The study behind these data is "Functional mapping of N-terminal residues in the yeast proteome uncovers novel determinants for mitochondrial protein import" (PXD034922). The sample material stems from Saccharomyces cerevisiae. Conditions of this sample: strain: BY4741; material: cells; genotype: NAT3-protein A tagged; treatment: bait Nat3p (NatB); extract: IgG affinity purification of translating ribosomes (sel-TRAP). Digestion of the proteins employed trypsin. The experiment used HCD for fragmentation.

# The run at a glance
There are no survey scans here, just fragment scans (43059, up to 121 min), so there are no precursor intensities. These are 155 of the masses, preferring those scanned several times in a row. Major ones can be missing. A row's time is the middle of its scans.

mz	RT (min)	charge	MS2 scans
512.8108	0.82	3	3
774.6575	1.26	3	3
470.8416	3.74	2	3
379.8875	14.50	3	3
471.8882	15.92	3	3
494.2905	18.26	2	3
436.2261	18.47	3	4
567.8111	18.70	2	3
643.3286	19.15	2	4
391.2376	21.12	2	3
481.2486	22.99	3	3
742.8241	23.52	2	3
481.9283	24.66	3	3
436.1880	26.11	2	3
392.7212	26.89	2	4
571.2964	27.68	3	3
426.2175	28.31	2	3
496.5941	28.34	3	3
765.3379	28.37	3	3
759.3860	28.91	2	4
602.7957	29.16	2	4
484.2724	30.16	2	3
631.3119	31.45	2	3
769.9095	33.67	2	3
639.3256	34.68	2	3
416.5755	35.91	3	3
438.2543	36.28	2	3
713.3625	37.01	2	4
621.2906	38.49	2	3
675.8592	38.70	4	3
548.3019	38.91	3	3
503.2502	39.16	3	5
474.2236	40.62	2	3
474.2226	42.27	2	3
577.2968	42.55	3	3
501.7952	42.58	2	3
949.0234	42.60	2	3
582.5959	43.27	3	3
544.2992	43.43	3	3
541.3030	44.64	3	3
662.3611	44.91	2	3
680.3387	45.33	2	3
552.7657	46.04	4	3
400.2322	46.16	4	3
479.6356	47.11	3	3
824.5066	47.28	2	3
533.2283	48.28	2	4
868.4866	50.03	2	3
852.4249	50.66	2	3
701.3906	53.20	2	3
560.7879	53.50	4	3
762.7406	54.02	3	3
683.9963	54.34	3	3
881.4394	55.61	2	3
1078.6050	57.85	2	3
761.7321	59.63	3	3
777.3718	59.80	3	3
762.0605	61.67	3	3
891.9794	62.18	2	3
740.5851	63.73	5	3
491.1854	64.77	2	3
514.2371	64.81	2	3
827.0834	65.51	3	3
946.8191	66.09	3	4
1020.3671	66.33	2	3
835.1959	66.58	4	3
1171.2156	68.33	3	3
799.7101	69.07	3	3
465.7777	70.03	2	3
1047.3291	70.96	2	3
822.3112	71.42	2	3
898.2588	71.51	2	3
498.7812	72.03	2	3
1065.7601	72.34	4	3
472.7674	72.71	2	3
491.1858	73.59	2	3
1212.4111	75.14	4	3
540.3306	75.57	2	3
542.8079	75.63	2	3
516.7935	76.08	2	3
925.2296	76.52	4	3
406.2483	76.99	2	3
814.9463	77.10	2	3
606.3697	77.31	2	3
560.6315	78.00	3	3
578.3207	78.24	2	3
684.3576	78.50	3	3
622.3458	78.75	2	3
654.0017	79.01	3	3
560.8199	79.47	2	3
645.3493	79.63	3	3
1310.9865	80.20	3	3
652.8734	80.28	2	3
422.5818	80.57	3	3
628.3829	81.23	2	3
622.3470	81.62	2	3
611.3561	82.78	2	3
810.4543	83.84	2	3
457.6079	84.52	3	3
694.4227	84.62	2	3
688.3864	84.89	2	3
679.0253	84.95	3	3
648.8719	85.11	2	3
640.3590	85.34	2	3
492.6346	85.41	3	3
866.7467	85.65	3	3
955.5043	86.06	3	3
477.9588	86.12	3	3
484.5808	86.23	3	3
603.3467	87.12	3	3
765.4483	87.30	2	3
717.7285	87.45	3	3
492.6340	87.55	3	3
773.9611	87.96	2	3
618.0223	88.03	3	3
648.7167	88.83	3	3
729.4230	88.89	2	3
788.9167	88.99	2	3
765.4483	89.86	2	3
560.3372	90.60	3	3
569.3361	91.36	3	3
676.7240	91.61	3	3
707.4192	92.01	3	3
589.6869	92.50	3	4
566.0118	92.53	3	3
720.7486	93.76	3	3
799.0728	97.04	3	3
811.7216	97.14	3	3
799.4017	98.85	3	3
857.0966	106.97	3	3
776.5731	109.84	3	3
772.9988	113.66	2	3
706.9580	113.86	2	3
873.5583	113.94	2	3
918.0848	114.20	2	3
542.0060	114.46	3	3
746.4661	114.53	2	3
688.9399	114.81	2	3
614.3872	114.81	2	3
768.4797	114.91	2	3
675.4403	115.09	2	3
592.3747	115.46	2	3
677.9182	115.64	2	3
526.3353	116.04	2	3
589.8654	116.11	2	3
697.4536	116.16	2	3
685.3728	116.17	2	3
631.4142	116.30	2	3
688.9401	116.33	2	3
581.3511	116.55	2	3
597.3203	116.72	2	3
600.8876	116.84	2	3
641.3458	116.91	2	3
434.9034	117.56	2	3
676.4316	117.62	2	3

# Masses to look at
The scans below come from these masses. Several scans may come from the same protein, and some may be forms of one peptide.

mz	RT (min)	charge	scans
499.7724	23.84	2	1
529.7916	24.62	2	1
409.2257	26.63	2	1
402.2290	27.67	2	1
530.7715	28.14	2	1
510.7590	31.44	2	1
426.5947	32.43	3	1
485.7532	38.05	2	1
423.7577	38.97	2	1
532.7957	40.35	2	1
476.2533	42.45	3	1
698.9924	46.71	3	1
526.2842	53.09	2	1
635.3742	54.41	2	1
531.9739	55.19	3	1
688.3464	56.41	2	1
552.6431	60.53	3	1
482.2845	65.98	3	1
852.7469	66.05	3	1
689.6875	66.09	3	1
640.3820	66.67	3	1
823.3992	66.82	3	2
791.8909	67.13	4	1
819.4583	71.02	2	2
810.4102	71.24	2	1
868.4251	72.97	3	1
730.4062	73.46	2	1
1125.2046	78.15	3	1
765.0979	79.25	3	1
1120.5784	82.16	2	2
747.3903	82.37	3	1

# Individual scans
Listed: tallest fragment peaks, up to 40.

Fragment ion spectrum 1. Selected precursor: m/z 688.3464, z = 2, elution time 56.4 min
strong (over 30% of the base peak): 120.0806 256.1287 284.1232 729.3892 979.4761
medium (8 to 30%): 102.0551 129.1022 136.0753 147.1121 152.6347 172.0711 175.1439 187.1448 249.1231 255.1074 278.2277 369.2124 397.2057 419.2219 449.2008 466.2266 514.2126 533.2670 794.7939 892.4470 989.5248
Annotation: none
Putative IDs: unknown

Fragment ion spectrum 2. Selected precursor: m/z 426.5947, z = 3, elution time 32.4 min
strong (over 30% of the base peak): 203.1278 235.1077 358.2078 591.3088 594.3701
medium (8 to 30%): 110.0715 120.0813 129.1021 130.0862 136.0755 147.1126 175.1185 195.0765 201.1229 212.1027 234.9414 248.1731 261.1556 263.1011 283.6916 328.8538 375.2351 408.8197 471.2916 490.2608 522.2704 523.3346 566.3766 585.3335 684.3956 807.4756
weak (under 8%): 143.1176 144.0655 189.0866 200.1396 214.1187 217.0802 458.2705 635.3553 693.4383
Annotation:
147.1126  y1
261.1556  y2
358.2078  y3
471.2916  y4
585.3335  y5
684.3956  y6
523.3346  b5
594.3701  b6
693.4383  b7
807.4756  b8
129.1021  y1-H2O
130.0862  y1-NH3
566.3766  a6
Putative IDs:
- VRGPLAVNIPNK, 99%
Source protein: Ribosome biogenesis protein RLP7 (RLP7, P40693)

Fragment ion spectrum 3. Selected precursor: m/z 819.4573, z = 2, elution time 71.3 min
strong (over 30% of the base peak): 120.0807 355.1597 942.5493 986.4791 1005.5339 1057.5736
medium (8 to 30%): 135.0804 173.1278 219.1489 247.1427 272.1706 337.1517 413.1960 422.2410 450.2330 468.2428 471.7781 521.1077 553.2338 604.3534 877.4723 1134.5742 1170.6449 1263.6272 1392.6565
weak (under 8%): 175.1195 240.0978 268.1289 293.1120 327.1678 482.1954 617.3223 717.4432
Annotation:
175.1195  y1
272.1706  y2
604.3534  y5
717.4432  y6
942.5493  y8
471.7781  y8++
1057.5736  y9
268.1289  b3
355.1597  b4
468.2428  b5
337.1517  b4-H2O
450.2330  b5-H2O
327.1678  a4
120.0807  imm(F)
Putative IDs:
- LN[Ammonia-loss]GSLLDPQLFGKPR, 70%
Source protein: Serine/threonine-protein kinase PKH2 (PKH2, Q12236), if the peptide is right

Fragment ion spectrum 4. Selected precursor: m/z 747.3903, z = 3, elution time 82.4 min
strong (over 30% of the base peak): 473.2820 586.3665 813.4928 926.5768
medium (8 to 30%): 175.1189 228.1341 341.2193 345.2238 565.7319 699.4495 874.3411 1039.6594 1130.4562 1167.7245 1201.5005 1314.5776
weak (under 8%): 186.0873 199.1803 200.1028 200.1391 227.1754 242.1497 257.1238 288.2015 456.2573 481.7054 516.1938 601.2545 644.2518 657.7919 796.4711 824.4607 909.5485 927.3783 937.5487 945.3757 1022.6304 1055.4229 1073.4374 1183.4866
Annotation:
175.1189  y1
288.2015  y2
345.2238  y3
473.2820  y4
586.3665  y5
699.4495  y6
813.4928  y7
926.5768  y8
1039.6594  y9
1167.7245  y11
516.1938  b5
644.2518  b6
874.3411  b8
945.3757  b9
1073.4374  b10
1130.4562  b11
1201.5005  b12
1314.5776  b13
456.2573  y4-NH3
796.4711  y7-NH3
909.5485  y8-NH3
1022.6304  y9-NH3
1055.4229  b10-H2O
1183.4866  b12-H2O
186.0873  internal-QG
199.1803  internal-LI-CO
200.1028  internal-AQ
200.1391  internal-IN-CO
227.1754  internal-LI
228.1341  internal-IN
242.1497  internal-IQ
257.1238  internal-AQG
341.2193  internal-LIN
Putative IDs:
- VGEDDQTEAQGALINLIQGLR, 99%
Source protein: Sec sixty-one protein homolog (SSH1, P38353)

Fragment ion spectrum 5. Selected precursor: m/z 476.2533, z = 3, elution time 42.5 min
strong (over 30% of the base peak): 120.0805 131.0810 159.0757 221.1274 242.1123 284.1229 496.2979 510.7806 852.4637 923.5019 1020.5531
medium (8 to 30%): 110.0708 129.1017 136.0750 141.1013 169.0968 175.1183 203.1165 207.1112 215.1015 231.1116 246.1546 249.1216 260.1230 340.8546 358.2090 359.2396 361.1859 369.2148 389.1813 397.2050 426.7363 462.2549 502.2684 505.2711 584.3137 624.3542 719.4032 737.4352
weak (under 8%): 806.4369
Annotation:
175.1183  y1
246.1546  y2
359.2396  y3
496.2979  y4
624.3542  y5
737.4352  y6
852.4637  y7
426.7363  y7++
923.5019  y8
462.2549  y8++
1020.5531  y9
510.7806  y9++
584.3137  y10++
159.0757  b2
260.1230  b3
502.2684  y9-NH3++
242.1123  b3-H2O
389.1813  b4-H2O
131.0810  a2
141.1013  internal-PA-CO
169.0968  internal-PA
221.1274  internal-TF-CO
231.1116  internal-TF-H2O
249.1216  internal-TF
284.1229  internal-PAD
397.2050  internal-PADI
110.0708  imm(H)
120.0805  imm(F)
Putative IDs:
- SATFPADIQHLAR, 99%
Source protein: ATP-dependent RNA helicase DED1 (DED1, P06634)

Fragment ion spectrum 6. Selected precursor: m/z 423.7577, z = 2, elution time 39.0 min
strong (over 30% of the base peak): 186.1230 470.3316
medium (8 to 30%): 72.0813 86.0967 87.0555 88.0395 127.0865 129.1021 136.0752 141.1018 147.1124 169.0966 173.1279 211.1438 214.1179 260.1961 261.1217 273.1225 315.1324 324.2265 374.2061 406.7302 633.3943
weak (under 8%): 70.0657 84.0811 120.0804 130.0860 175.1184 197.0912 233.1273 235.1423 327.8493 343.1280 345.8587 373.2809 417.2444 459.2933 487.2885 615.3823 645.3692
Annotation:
147.1124  y1
260.1961  y2
373.2809  y3
470.3316  y4
633.3943  y5
214.1179  b2
129.1021  y1-H2O
130.0860  y1-NH3
197.0912  b2-NH3
87.0555  a1
186.1230  a2
211.1438  internal-PL
233.1273  internal-YP-CO
261.1217  internal-YP
324.2265  internal-PLL
374.2061  internal-YPL
487.2885  internal-YPLL
70.0657  imm(P)
72.0813  imm(V)
84.0811  imm(K-NH3)
86.0967  imm(L/I)
136.0752  imm(Y)
Putative IDs:
- NVYPLLK, 99%
Source protein: Ribosome biogenesis protein RLP7 (RLP7, P40693)

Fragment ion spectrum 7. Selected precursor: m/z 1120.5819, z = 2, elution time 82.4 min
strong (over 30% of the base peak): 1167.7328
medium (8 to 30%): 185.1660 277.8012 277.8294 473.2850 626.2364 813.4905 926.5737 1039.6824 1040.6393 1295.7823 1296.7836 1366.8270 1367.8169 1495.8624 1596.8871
The same neutral mass as scan 4, in a different charge state and at about the same time. Recurring here: scan 4's y4, y7, y8, y9 and y11.
Annotation:
473.2850  y4
813.4905  y7
926.5737  y8
1039.6824  y9
1167.7328  y11
1295.7823  y12
1366.8270  y13
1495.8624  y14
1596.8871  y15
626.2364  b6-H2O
1296.7836  y12 13C
Putative IDs:
- VGEDDQTEAQGALINLIQGLR, 90%
Source protein: Sec sixty-one protein homolog (SSH1, P38353)

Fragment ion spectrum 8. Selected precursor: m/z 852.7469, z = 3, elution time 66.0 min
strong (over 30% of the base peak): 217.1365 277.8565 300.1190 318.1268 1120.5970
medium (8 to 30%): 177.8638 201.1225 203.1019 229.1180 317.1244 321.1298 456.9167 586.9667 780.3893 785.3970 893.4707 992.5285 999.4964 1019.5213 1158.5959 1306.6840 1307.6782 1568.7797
Annotation:
780.3893  y6
893.4707  y7
992.5285  y8
1120.5970  y9
1306.6840  y11
1568.7797  y13
203.1019  b2
318.1268  b3
300.1190  b3-H2O
201.1225  internal-DL-CO
229.1180  internal-DL
1307.6782  y11 13C
Putative IDs:
- TTDLEAEDIDFSVQVIDQDKFK, 90%
Source protein: Probable ATP-dependent RNA helicase DHR1 (ECM16, Q04217)

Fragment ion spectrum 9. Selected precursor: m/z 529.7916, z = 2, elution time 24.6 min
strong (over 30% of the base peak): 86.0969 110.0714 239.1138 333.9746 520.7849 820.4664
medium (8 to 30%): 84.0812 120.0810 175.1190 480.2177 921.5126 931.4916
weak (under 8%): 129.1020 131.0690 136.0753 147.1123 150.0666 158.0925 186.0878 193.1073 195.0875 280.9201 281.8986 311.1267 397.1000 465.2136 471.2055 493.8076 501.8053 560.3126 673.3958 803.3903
Annotation:
175.1190  y1
560.3126  y5
673.3958  y6
820.4664  y7
921.5126  y8
239.1138  b2
158.0925  y1-NH3
520.7849  precursor-H2O++
86.0969  imm(L/I)
110.0714  imm(H)
120.0810  imm(F)
Putative IDs:
- HTFLSQVAR, 99%
Source protein: Serine/threonine-protein kinase PKH2 (PKH2, Q12236)

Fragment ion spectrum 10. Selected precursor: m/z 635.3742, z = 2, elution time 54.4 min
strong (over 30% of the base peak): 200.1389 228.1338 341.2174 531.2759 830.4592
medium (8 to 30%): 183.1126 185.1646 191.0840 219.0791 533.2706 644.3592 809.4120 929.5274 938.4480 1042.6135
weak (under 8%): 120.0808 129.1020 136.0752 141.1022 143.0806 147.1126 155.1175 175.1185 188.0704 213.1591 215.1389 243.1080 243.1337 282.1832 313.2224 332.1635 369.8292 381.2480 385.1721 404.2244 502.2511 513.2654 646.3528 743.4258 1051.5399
Annotation:
147.1126  y1
531.2759  y5
644.3592  y6
743.4258  y7
830.4592  y8
929.5274  y9
1042.6135  y10
228.1338  b2
341.2174  b3
129.1020  y1-H2O
513.2654  y5-H2O
200.1389  a2
313.2224  a3
185.1646  internal-LV-CO
213.1591  internal-LV
385.1721  internal-PGTE
Putative IDs:
- NILVSVLPGTEK, 99%
Source protein: Exosome complex component CSL4 (CSL4, P53859)

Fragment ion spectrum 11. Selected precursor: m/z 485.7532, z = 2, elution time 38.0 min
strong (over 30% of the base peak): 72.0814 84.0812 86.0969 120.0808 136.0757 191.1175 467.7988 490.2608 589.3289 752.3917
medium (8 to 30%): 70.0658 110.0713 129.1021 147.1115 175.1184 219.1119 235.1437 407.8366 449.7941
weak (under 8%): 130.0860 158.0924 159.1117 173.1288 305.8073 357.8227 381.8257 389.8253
Annotation:
175.1184  y1
490.2608  y4
589.3289  y5
752.3917  y6
219.1119  b2
158.0924  y1-NH3
191.1175  a2
72.0814  imm(V)
120.0808  imm(F)
136.0757  imm(Y)
Putative IDs:
- AFYVEVSR, 98%
Source protein: Probable ATP-dependent RNA helicase DHR1 (ECM16, Q04217)

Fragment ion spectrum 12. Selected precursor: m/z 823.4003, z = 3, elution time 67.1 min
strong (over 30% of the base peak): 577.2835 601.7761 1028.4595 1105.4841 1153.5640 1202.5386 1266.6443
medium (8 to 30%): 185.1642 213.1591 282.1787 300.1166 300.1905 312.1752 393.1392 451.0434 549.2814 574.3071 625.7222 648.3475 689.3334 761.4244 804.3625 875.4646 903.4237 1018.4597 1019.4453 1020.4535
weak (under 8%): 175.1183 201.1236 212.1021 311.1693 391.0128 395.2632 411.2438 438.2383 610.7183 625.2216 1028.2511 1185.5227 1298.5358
Annotation:
175.1183  y1
312.1752  y2
411.2438  y3
574.3071  y4
689.3334  y5
804.3625  y6
903.4237  y7
1018.4597  y8
1105.4841  y9
1202.5386  y10
601.7761  y10++
212.1021  b2
311.1693  b3
549.2814  b5
648.3475  b6
761.4244  b7
875.4646  b8
438.2383  b8++
1153.5640  b10
577.2835  b10++
1266.6443  b11
1185.5227  y10-NH3
1020.4535  b18-H2O++
185.1642  internal-VI-CO
201.1236  internal-VT
213.1591  internal-VI
300.1166  internal-PSD
393.1392  internal-NYD
Putative IDs:
- PNVTHVINYDLPSDVDDYVHR, 99%
Source protein: ATP-dependent RNA helicase DED1 (DED1, P06634)

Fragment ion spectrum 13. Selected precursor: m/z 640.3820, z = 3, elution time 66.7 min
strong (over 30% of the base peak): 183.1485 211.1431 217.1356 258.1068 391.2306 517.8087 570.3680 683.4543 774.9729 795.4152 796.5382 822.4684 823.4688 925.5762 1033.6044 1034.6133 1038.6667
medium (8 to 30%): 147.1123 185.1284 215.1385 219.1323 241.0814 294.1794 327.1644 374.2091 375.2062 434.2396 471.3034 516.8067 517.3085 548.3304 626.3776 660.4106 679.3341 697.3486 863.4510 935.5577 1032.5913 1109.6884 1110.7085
Annotation:
147.1123  y1
471.3034  y4
570.3680  y5
683.4543  y6
796.5382  y7
925.5762  y8
1038.6667  y9
1109.6884  y10
774.9729  y14++
258.1068  b2
697.3486  b6
241.0814  b2-NH3
679.3341  b6-H2O
863.4510  b8-H2O
327.1644  internal-PTQ
Putative IDs:
- QELPTQLALEIIVRPAK, 99%
Source protein: Exosome complex component RRP46 (RRP46, P53256)

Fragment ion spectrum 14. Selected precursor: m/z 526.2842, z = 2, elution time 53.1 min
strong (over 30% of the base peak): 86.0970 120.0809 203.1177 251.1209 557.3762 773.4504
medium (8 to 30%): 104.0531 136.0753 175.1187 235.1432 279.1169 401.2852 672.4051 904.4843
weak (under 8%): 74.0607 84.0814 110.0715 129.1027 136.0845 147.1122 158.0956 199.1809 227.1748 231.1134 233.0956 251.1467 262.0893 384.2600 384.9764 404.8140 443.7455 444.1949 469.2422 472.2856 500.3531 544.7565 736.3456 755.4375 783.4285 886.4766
Annotation:
175.1187  y1
401.2852  y3
500.3531  y4
557.3762  y5
672.4051  y6
773.4504  y7
904.4843  y8
279.1169  b2
158.0956  y1-NH3
384.2600  y3-NH3
755.4375  y7-H2O
886.4766  y8-H2O
443.7455  y8-H2O++
251.1209  a2
199.1809  internal-LL-CO
227.1748  internal-LL
233.0956  internal-MT
74.0607  imm(T)
86.0970  imm(L/I)
104.0531  imm(M)
120.0809  imm(F)
Putative IDs:
- FMTDGVLLR, 99%
Source protein: Probable ATP-dependent RNA helicase DHR1 (ECM16, Q04217)

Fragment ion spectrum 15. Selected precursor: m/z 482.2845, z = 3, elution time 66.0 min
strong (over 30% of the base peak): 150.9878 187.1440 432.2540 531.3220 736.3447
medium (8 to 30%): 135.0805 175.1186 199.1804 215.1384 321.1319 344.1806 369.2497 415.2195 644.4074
Annotation:
175.1186  y1
432.2540  y4
531.3220  y5
644.4074  y6
215.1384  b2
344.1806  b3
415.2195  b4
187.1440  a2
Putative IDs:
- TLEAITATLVGTVR, 99%
Source protein: Exosome complex component CSL4 (CSL4, P53859)

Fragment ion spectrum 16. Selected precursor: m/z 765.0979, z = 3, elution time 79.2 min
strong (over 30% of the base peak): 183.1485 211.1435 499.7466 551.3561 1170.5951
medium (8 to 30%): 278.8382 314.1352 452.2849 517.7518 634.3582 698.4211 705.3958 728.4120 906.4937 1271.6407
Annotation:
728.4120  y6
1170.5951  y10
1271.6407  y11
211.1435  b2
183.1485  a2
452.2849  internal-PGAIL
551.3561  internal-PGAILV
Putative IDs:
- LPPGAILVFLTGQQEITHMVK picked at isotope +1, 60%
Source protein: Probable ATP-dependent RNA helicase DHR1 (ECM16, Q04217), if the peptide is right

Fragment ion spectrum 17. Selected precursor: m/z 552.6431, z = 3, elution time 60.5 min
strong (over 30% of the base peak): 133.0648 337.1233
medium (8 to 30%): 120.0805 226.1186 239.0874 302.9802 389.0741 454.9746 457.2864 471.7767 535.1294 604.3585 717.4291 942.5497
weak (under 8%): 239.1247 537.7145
Annotation:
457.2864  y4
604.3585  y5
717.4291  y6
942.5497  y8
471.7767  y8++
120.0805  imm(F)
Putative IDs:
- LN[Deamidated]GSLLDPQLFGKPR, 85%
Source protein: Serine/threonine-protein kinase PKH2 (PKH2, Q12236)

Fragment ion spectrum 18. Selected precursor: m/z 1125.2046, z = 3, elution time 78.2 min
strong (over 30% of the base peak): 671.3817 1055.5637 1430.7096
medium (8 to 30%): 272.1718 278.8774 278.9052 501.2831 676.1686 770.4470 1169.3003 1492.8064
Annotation:
272.1718  y2
501.2831  y4
671.3817  y6
770.4470  y7
1055.5637  y10
1430.7096  y13
Putative IDs:
- TTQVPQFLYEAGFGAEDSPDYPGMVGITQPR picked at isotope +2, 60%
Source protein: Probable ATP-dependent RNA helicase DHR1 (ECM16, Q04217), if the peptide is right

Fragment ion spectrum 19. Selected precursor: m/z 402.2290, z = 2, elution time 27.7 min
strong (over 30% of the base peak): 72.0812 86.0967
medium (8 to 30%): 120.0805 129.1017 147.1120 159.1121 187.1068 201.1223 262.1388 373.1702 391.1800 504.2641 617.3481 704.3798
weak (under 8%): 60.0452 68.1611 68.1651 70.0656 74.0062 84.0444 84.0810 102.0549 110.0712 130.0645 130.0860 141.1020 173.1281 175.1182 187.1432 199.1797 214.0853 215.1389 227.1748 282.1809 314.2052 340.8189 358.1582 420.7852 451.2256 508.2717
Annotation:
147.1120  y1
262.1388  y2
391.1800  y3
504.2641  y4
617.3481  y5
704.3798  y6
187.1068  b2
129.1017  y1-H2O
130.0860  y1-NH3
373.1702  y3-H2O
282.1809  b3-H2O
159.1121  a2
173.1281  internal-SI-CO
199.1797  internal-IL-CO
201.1223  internal-SI
227.1748  internal-IL
314.2052  internal-SIL
358.1582  internal-LED
60.0452  imm(S)
72.0812  imm(V)
84.0444  imm(E-H2O)
84.0810  imm(K-NH3)
86.0967  imm(L/I)
102.0549  imm(E)
Putative IDs:
- VSILEDK, 99%
Source protein: Ribosome biogenesis protein RLP7 (RLP7, P40693)

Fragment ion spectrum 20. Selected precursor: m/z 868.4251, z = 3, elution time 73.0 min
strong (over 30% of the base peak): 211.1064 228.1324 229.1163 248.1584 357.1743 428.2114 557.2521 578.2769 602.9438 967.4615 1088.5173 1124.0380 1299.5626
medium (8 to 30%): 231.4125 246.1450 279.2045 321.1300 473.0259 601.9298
Annotation:
248.1584  y2
578.2769  y5
1299.5626  y12
967.4615  y18++
1088.5173  y20++
1124.0380  y21++
229.1163  b2
357.1743  b3
428.2114  b4
557.2521  b5
211.1064  b2-H2O
228.1324  internal-VQ
Putative IDs:
- [Acetyl]-SVQAEIGILDHVDGSSEFVSQDTK, 90%
Source protein: Exosome complex component RRP46 (RRP46, P53256)

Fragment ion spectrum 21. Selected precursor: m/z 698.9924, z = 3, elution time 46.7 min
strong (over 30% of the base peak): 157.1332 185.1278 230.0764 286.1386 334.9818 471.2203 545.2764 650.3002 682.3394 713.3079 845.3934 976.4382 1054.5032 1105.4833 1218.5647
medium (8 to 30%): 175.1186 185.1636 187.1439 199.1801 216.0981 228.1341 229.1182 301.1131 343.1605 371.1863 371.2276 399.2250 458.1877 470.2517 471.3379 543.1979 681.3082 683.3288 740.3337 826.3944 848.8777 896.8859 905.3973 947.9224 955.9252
Annotation:
175.1186  y1
545.2764  y4
682.3394  y5
845.3934  y6
976.4382  y7
1105.4833  y8
1218.5647  y9
683.3288  y10++
740.3337  y11++
905.3973  y14++
955.9252  y15++
185.1278  b2
896.8859  b15++
713.3079  b7-NH3
157.1332  a2
216.0981  internal-TN
230.0764  internal-DN
Putative IDs:
- ALTNTDNFIEMYHNQQR, 99%
Source protein: Serine/threonine-protein kinase PKH2 (PKH2, Q12236)

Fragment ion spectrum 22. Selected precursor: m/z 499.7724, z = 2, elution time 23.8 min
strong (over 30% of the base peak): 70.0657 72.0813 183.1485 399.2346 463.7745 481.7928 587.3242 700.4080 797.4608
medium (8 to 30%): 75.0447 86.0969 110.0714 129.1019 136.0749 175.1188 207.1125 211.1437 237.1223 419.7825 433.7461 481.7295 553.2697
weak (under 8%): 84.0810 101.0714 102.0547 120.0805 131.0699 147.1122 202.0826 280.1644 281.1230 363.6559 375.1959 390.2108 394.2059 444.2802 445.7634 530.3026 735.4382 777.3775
Annotation:
175.1188  y1
530.3026  y4
587.3242  y5
700.4080  y6
797.4608  y7
399.2346  y7++
202.0826  b3
433.7461  y8-H2O++
281.1230  b4-H2O
394.2059  b5-H2O
183.1485  internal-PI-CO
211.1437  internal-PI
70.0657  imm(P)
86.0969  imm(L/I)
101.0714  imm(Q)
Putative IDs:
- GGSPIGNQLR, 99%
Source protein: ATP-dependent RNA helicase DED1 (DED1, P06634)

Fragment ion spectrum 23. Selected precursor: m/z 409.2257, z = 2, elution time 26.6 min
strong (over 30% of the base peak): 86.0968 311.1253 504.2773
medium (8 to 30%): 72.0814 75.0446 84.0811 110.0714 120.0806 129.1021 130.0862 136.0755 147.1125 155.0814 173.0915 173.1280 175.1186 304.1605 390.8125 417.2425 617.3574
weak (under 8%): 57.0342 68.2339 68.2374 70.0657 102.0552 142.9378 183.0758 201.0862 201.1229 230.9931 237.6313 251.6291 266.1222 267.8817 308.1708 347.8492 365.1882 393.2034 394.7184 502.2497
Annotation:
175.1186  y1
304.1605  y2
417.2425  y3
504.2773  y4
617.3574  y5
201.0862  b2
183.0758  b2-H2O
102.0552  a1
173.0915  a2
173.1280  internal-LS-CO
201.1229  internal-LS
86.0968  imm(L/I)
Putative IDs:
- EALSLER, 99%
Source protein: Probable ATP-dependent RNA helicase DHR1 (ECM16, Q04217)

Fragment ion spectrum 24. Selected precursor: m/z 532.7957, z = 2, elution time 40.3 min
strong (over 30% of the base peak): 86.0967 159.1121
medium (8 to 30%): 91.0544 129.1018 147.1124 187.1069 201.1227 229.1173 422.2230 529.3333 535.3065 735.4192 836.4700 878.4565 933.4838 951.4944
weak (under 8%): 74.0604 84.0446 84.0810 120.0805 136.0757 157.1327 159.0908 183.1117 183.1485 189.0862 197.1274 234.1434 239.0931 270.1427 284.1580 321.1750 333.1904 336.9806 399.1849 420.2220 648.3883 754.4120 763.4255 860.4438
Annotation:
147.1124  y1
234.1434  y2
321.1750  y3
422.2230  y4
535.3065  y5
648.3883  y6
735.4192  y7
836.4700  y8
951.4944  y9
229.1173  b2
129.1018  y1-H2O
933.4838  y9-H2O
399.1849  b4-H2O
201.1227  a2
189.0862  internal-TS
74.0604  imm(T)
84.0810  imm(K-NH3)
86.0967  imm(L/I)
Putative IDs:
- IDTSLLTSSK, 99%
Source protein: Probable ATP-dependent RNA helicase DHR1 (ECM16, Q04217)

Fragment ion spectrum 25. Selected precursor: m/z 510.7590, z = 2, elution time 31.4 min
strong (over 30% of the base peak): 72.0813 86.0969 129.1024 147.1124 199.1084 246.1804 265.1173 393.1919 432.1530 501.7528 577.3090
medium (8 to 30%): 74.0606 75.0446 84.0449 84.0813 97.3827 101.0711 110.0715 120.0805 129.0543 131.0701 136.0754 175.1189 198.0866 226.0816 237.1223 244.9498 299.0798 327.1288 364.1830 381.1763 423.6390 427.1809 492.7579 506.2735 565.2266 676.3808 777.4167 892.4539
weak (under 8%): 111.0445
Annotation:
175.1189  y1
393.1919  y3
506.2735  y4
577.3090  y5
676.3808  y6
777.4167  y7
892.4539  y8
226.0816  b2-H2O
327.1288  b3-H2O
427.1809  b4-NH3
101.0711  a1
501.7528  precursor-H2O++
72.0813  imm(V)
74.0606  imm(T)
84.0449  imm(Q-NH3)
86.0969  imm(L/I)
Putative IDs:
- QDTVAISMR, 99%
Source protein: Oxalate--CoA ligase (PCS60, P38137)

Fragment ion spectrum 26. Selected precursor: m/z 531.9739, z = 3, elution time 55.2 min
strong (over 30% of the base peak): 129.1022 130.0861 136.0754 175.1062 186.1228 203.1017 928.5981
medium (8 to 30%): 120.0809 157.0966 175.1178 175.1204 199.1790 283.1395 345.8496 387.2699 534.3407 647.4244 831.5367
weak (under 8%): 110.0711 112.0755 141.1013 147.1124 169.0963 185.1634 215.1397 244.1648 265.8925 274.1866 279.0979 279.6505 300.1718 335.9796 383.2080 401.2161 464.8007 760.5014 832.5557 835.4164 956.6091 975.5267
Annotation:
175.1178  y1
274.1866  y2
387.2699  y3
534.3407  y4
647.4244  y5
760.5014  y6
831.5367  y7
928.5981  y8
464.8007  y8++
203.1017  b2
175.1062  a2
141.1013  internal-PA-CO
169.0963  internal-PA
186.1228  internal-GK
279.0979  internal-YD
120.0809  imm(F)
136.0754  imm(Y)
Putative IDs:
- TTYDGKPALLFIVR, 99%
Source protein: Ribosome biogenesis protein RLP7 (RLP7, P40693)

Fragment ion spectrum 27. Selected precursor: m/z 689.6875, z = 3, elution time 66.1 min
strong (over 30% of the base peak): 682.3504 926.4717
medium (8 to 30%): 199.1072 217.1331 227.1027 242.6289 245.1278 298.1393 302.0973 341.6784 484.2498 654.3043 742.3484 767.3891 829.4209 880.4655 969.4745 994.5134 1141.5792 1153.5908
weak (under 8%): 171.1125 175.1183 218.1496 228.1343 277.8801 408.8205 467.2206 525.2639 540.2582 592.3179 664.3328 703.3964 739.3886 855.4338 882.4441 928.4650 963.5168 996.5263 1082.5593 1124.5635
Annotation:
175.1183  y1
484.2498  y4
242.6289  y4++
682.3504  y6
341.6784  y6++
829.4209  y7
926.4717  y8
540.2582  b5
654.3043  b6
767.3891  b7
880.4655  b8
994.5134  b9
1141.5792  b10
467.2206  y4-NH3
1124.5635  b10-NH3
739.3886  a7
171.1125  internal-PT-CO
199.1072  internal-PT
217.1331  internal-FP-CO
228.1343  internal-NI
245.1278  internal-FP
Putative IDs:
- SMAIHNIINFPFPTPPDR, 99%
Source protein: Probable ATP-dependent RNA helicase DHR1 (ECM16, Q04217)

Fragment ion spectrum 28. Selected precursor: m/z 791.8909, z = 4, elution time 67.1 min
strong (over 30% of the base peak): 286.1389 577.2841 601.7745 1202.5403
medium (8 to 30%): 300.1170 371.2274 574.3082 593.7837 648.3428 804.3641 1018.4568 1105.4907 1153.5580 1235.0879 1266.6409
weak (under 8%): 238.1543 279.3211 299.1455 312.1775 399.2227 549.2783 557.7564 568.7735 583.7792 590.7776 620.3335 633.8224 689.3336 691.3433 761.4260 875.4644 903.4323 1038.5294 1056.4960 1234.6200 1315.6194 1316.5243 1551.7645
Relative to scan 12, the neutral mass is about 696.36 Da heavier. Recurring here: scan 12's y4, y5, y6, y7, y8, y9, y10 and y10++.
Annotation:
312.1775  y2
574.3082  y4
689.3336  y5
804.3641  y6
903.4323  y7
1018.4568  y8
1105.4907  y9
1202.5403  y10
601.7745  y10++
1315.6194  y11
286.1389  internal-GLD
300.1170  internal-PSD
399.2227  internal-GLDI
549.2783  internal-PNVTH
648.3428  internal-PNVTHV
Putative IDs:
- AARGLDIPNVTHVINYDLPSDVDDYVHR, 90%
Source protein: ATP-dependent RNA helicase DED1 (DED1, P06634)

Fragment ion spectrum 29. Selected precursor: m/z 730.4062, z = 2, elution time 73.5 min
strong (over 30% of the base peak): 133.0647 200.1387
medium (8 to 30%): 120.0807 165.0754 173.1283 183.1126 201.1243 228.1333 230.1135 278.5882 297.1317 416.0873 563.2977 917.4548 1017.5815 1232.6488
Annotation:
563.2977  y5
1017.5815  y9
1232.6488  y11
228.1333  b2
200.1387  a2
Putative IDs:
- NINTDILIGMLSR, 90%
Source protein: Probable ATP-dependent RNA helicase DHR1 (ECM16, Q04217)

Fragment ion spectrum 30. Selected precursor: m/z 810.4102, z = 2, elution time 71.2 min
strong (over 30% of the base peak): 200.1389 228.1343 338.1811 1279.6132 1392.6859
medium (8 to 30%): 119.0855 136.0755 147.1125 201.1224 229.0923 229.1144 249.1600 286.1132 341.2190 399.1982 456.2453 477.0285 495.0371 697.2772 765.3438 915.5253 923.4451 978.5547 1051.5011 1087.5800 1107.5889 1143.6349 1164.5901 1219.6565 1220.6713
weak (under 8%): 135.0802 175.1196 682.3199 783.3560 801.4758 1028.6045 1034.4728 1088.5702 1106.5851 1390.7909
Annotation:
175.1196  y1
338.1811  y2
697.2772  y5
923.4451  y7
1051.5011  y8
1164.5901  y9
1279.6132  y10
1392.6859  y11
228.1343  b2
341.2190  b3
456.2453  b4
1034.4728  y8-NH3
200.1389  a2
136.0755  imm(Y)
Putative IDs:
- NIIDLQLLEDDYR, 90%
Source protein: Serine/threonine-protein kinase PKH2 (PKH2, Q12236)

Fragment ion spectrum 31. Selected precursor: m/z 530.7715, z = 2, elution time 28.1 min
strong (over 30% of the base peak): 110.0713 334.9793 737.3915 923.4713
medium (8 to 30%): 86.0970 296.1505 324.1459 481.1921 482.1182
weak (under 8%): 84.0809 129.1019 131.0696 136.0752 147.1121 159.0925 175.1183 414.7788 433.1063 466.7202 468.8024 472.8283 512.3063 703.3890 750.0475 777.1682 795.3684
Annotation: none
Putative IDs: unknown

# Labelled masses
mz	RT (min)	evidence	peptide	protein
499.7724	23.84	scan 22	GGSPIGNQLR	DED1
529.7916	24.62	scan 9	HTFLSQVAR	PKH2
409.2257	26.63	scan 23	EALSLER	ECM16
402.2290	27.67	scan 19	VSILEDK	RLP7
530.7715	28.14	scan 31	unknown	-
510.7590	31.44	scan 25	QDTVAISMR	PCS60
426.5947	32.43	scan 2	VRGPLAVNIPNK	RLP7
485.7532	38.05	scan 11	AFYVEVSR	ECM16
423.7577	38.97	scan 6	NVYPLLK	RLP7
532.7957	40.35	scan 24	IDTSLLTSSK	ECM16
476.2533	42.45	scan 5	SATFPADIQHLAR	DED1
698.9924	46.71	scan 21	ALTNTDNFIEMYHNQQR	PKH2
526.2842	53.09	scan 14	FMTDGVLLR	ECM16
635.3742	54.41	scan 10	NILVSVLPGTEK	CSL4
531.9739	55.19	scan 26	TTYDGKPALLFIVR	RLP7
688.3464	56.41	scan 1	unknown	-
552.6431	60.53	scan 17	LN[Deamidated]GSLLDPQLFGKPR	PKH2
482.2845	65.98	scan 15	TLEAITATLVGTVR	CSL4
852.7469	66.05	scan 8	TTDLEAEDIDFSVQVIDQDKFK	ECM16
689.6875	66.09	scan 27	SMAIHNIINFPFPTPPDR	ECM16
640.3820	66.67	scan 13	QELPTQLALEIIVRPAK	RRP46
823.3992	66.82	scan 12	PNVTHVINYDLPSDVDDYVHR	DED1
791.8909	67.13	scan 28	AARGLDIPNVTHVINYDLPSDVDDYVHR	DED1
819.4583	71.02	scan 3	LN[Ammonia-loss]GSLLDPQLFGKPR (uncertain)	PKH2, if the peptide is right
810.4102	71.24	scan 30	NIIDLQLLEDDYR	PKH2
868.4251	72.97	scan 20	[Acetyl]-SVQAEIGILDHVDGSSEFVSQDTK	RRP46
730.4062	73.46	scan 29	NINTDILIGMLSR	ECM16
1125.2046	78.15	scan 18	TTQVPQFLYEAGFGAEDSPDYPGMVGITQPR picked at isotope +2 (uncertain)	ECM16, if the peptide is right
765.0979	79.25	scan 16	LPPGAILVFLTGQQEITHMVK picked at isotope +1 (uncertain)	ECM16, if the peptide is right
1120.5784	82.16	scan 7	VGEDDQTEAQGALINLIQGLR	SSH1
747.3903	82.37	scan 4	VGEDDQTEAQGALINLIQGLR	SSH1

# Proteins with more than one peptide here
- Scans 2, 6, 19 and 26: 4 peptides of Ribosome biogenesis protein RLP7 (RLP7, P40693). These scans cover residues 78-84, 133-158 and 182-188 of its 322 residues.
- Scans 5, 12, 22 and 28: 4 peptides of ATP-dependent RNA helicase DED1 (DED1, P06634). These scans cover residues 261-270, 341-353 and 459-486 of its 604 residues.
- Scans 8, 11, 14, 23, 24, 27 and 29: 7 peptides of Probable ATP-dependent RNA helicase DHR1 (ECM16, Q04217). These scans cover residues 122-131, 146-152, 373-380, 491-499, 522-534, 668-689 and 856-873 of its 1267 residues. Scans 16 and 18 may belong here too.
- Scans 9, 17, 21 and 30: 4 peptides of Serine/threonine-protein kinase PKH2 (PKH2, Q12236). These scans cover residues 72-88, 730-753 and 781-793 of its 1081 residues. Scan 3 may belong here too.
- Scans 10 and 15: 2 peptides of Exosome complex component CSL4 (CSL4, P53859). These scans cover residues 52-65 and 105-116 of its 292 residues.
- Scans 13 and 20: 2 peptides of Exosome complex component RRP46 (RRP46, P53256). These scans cover residues 2-25 and 40-56 of its 223 residues.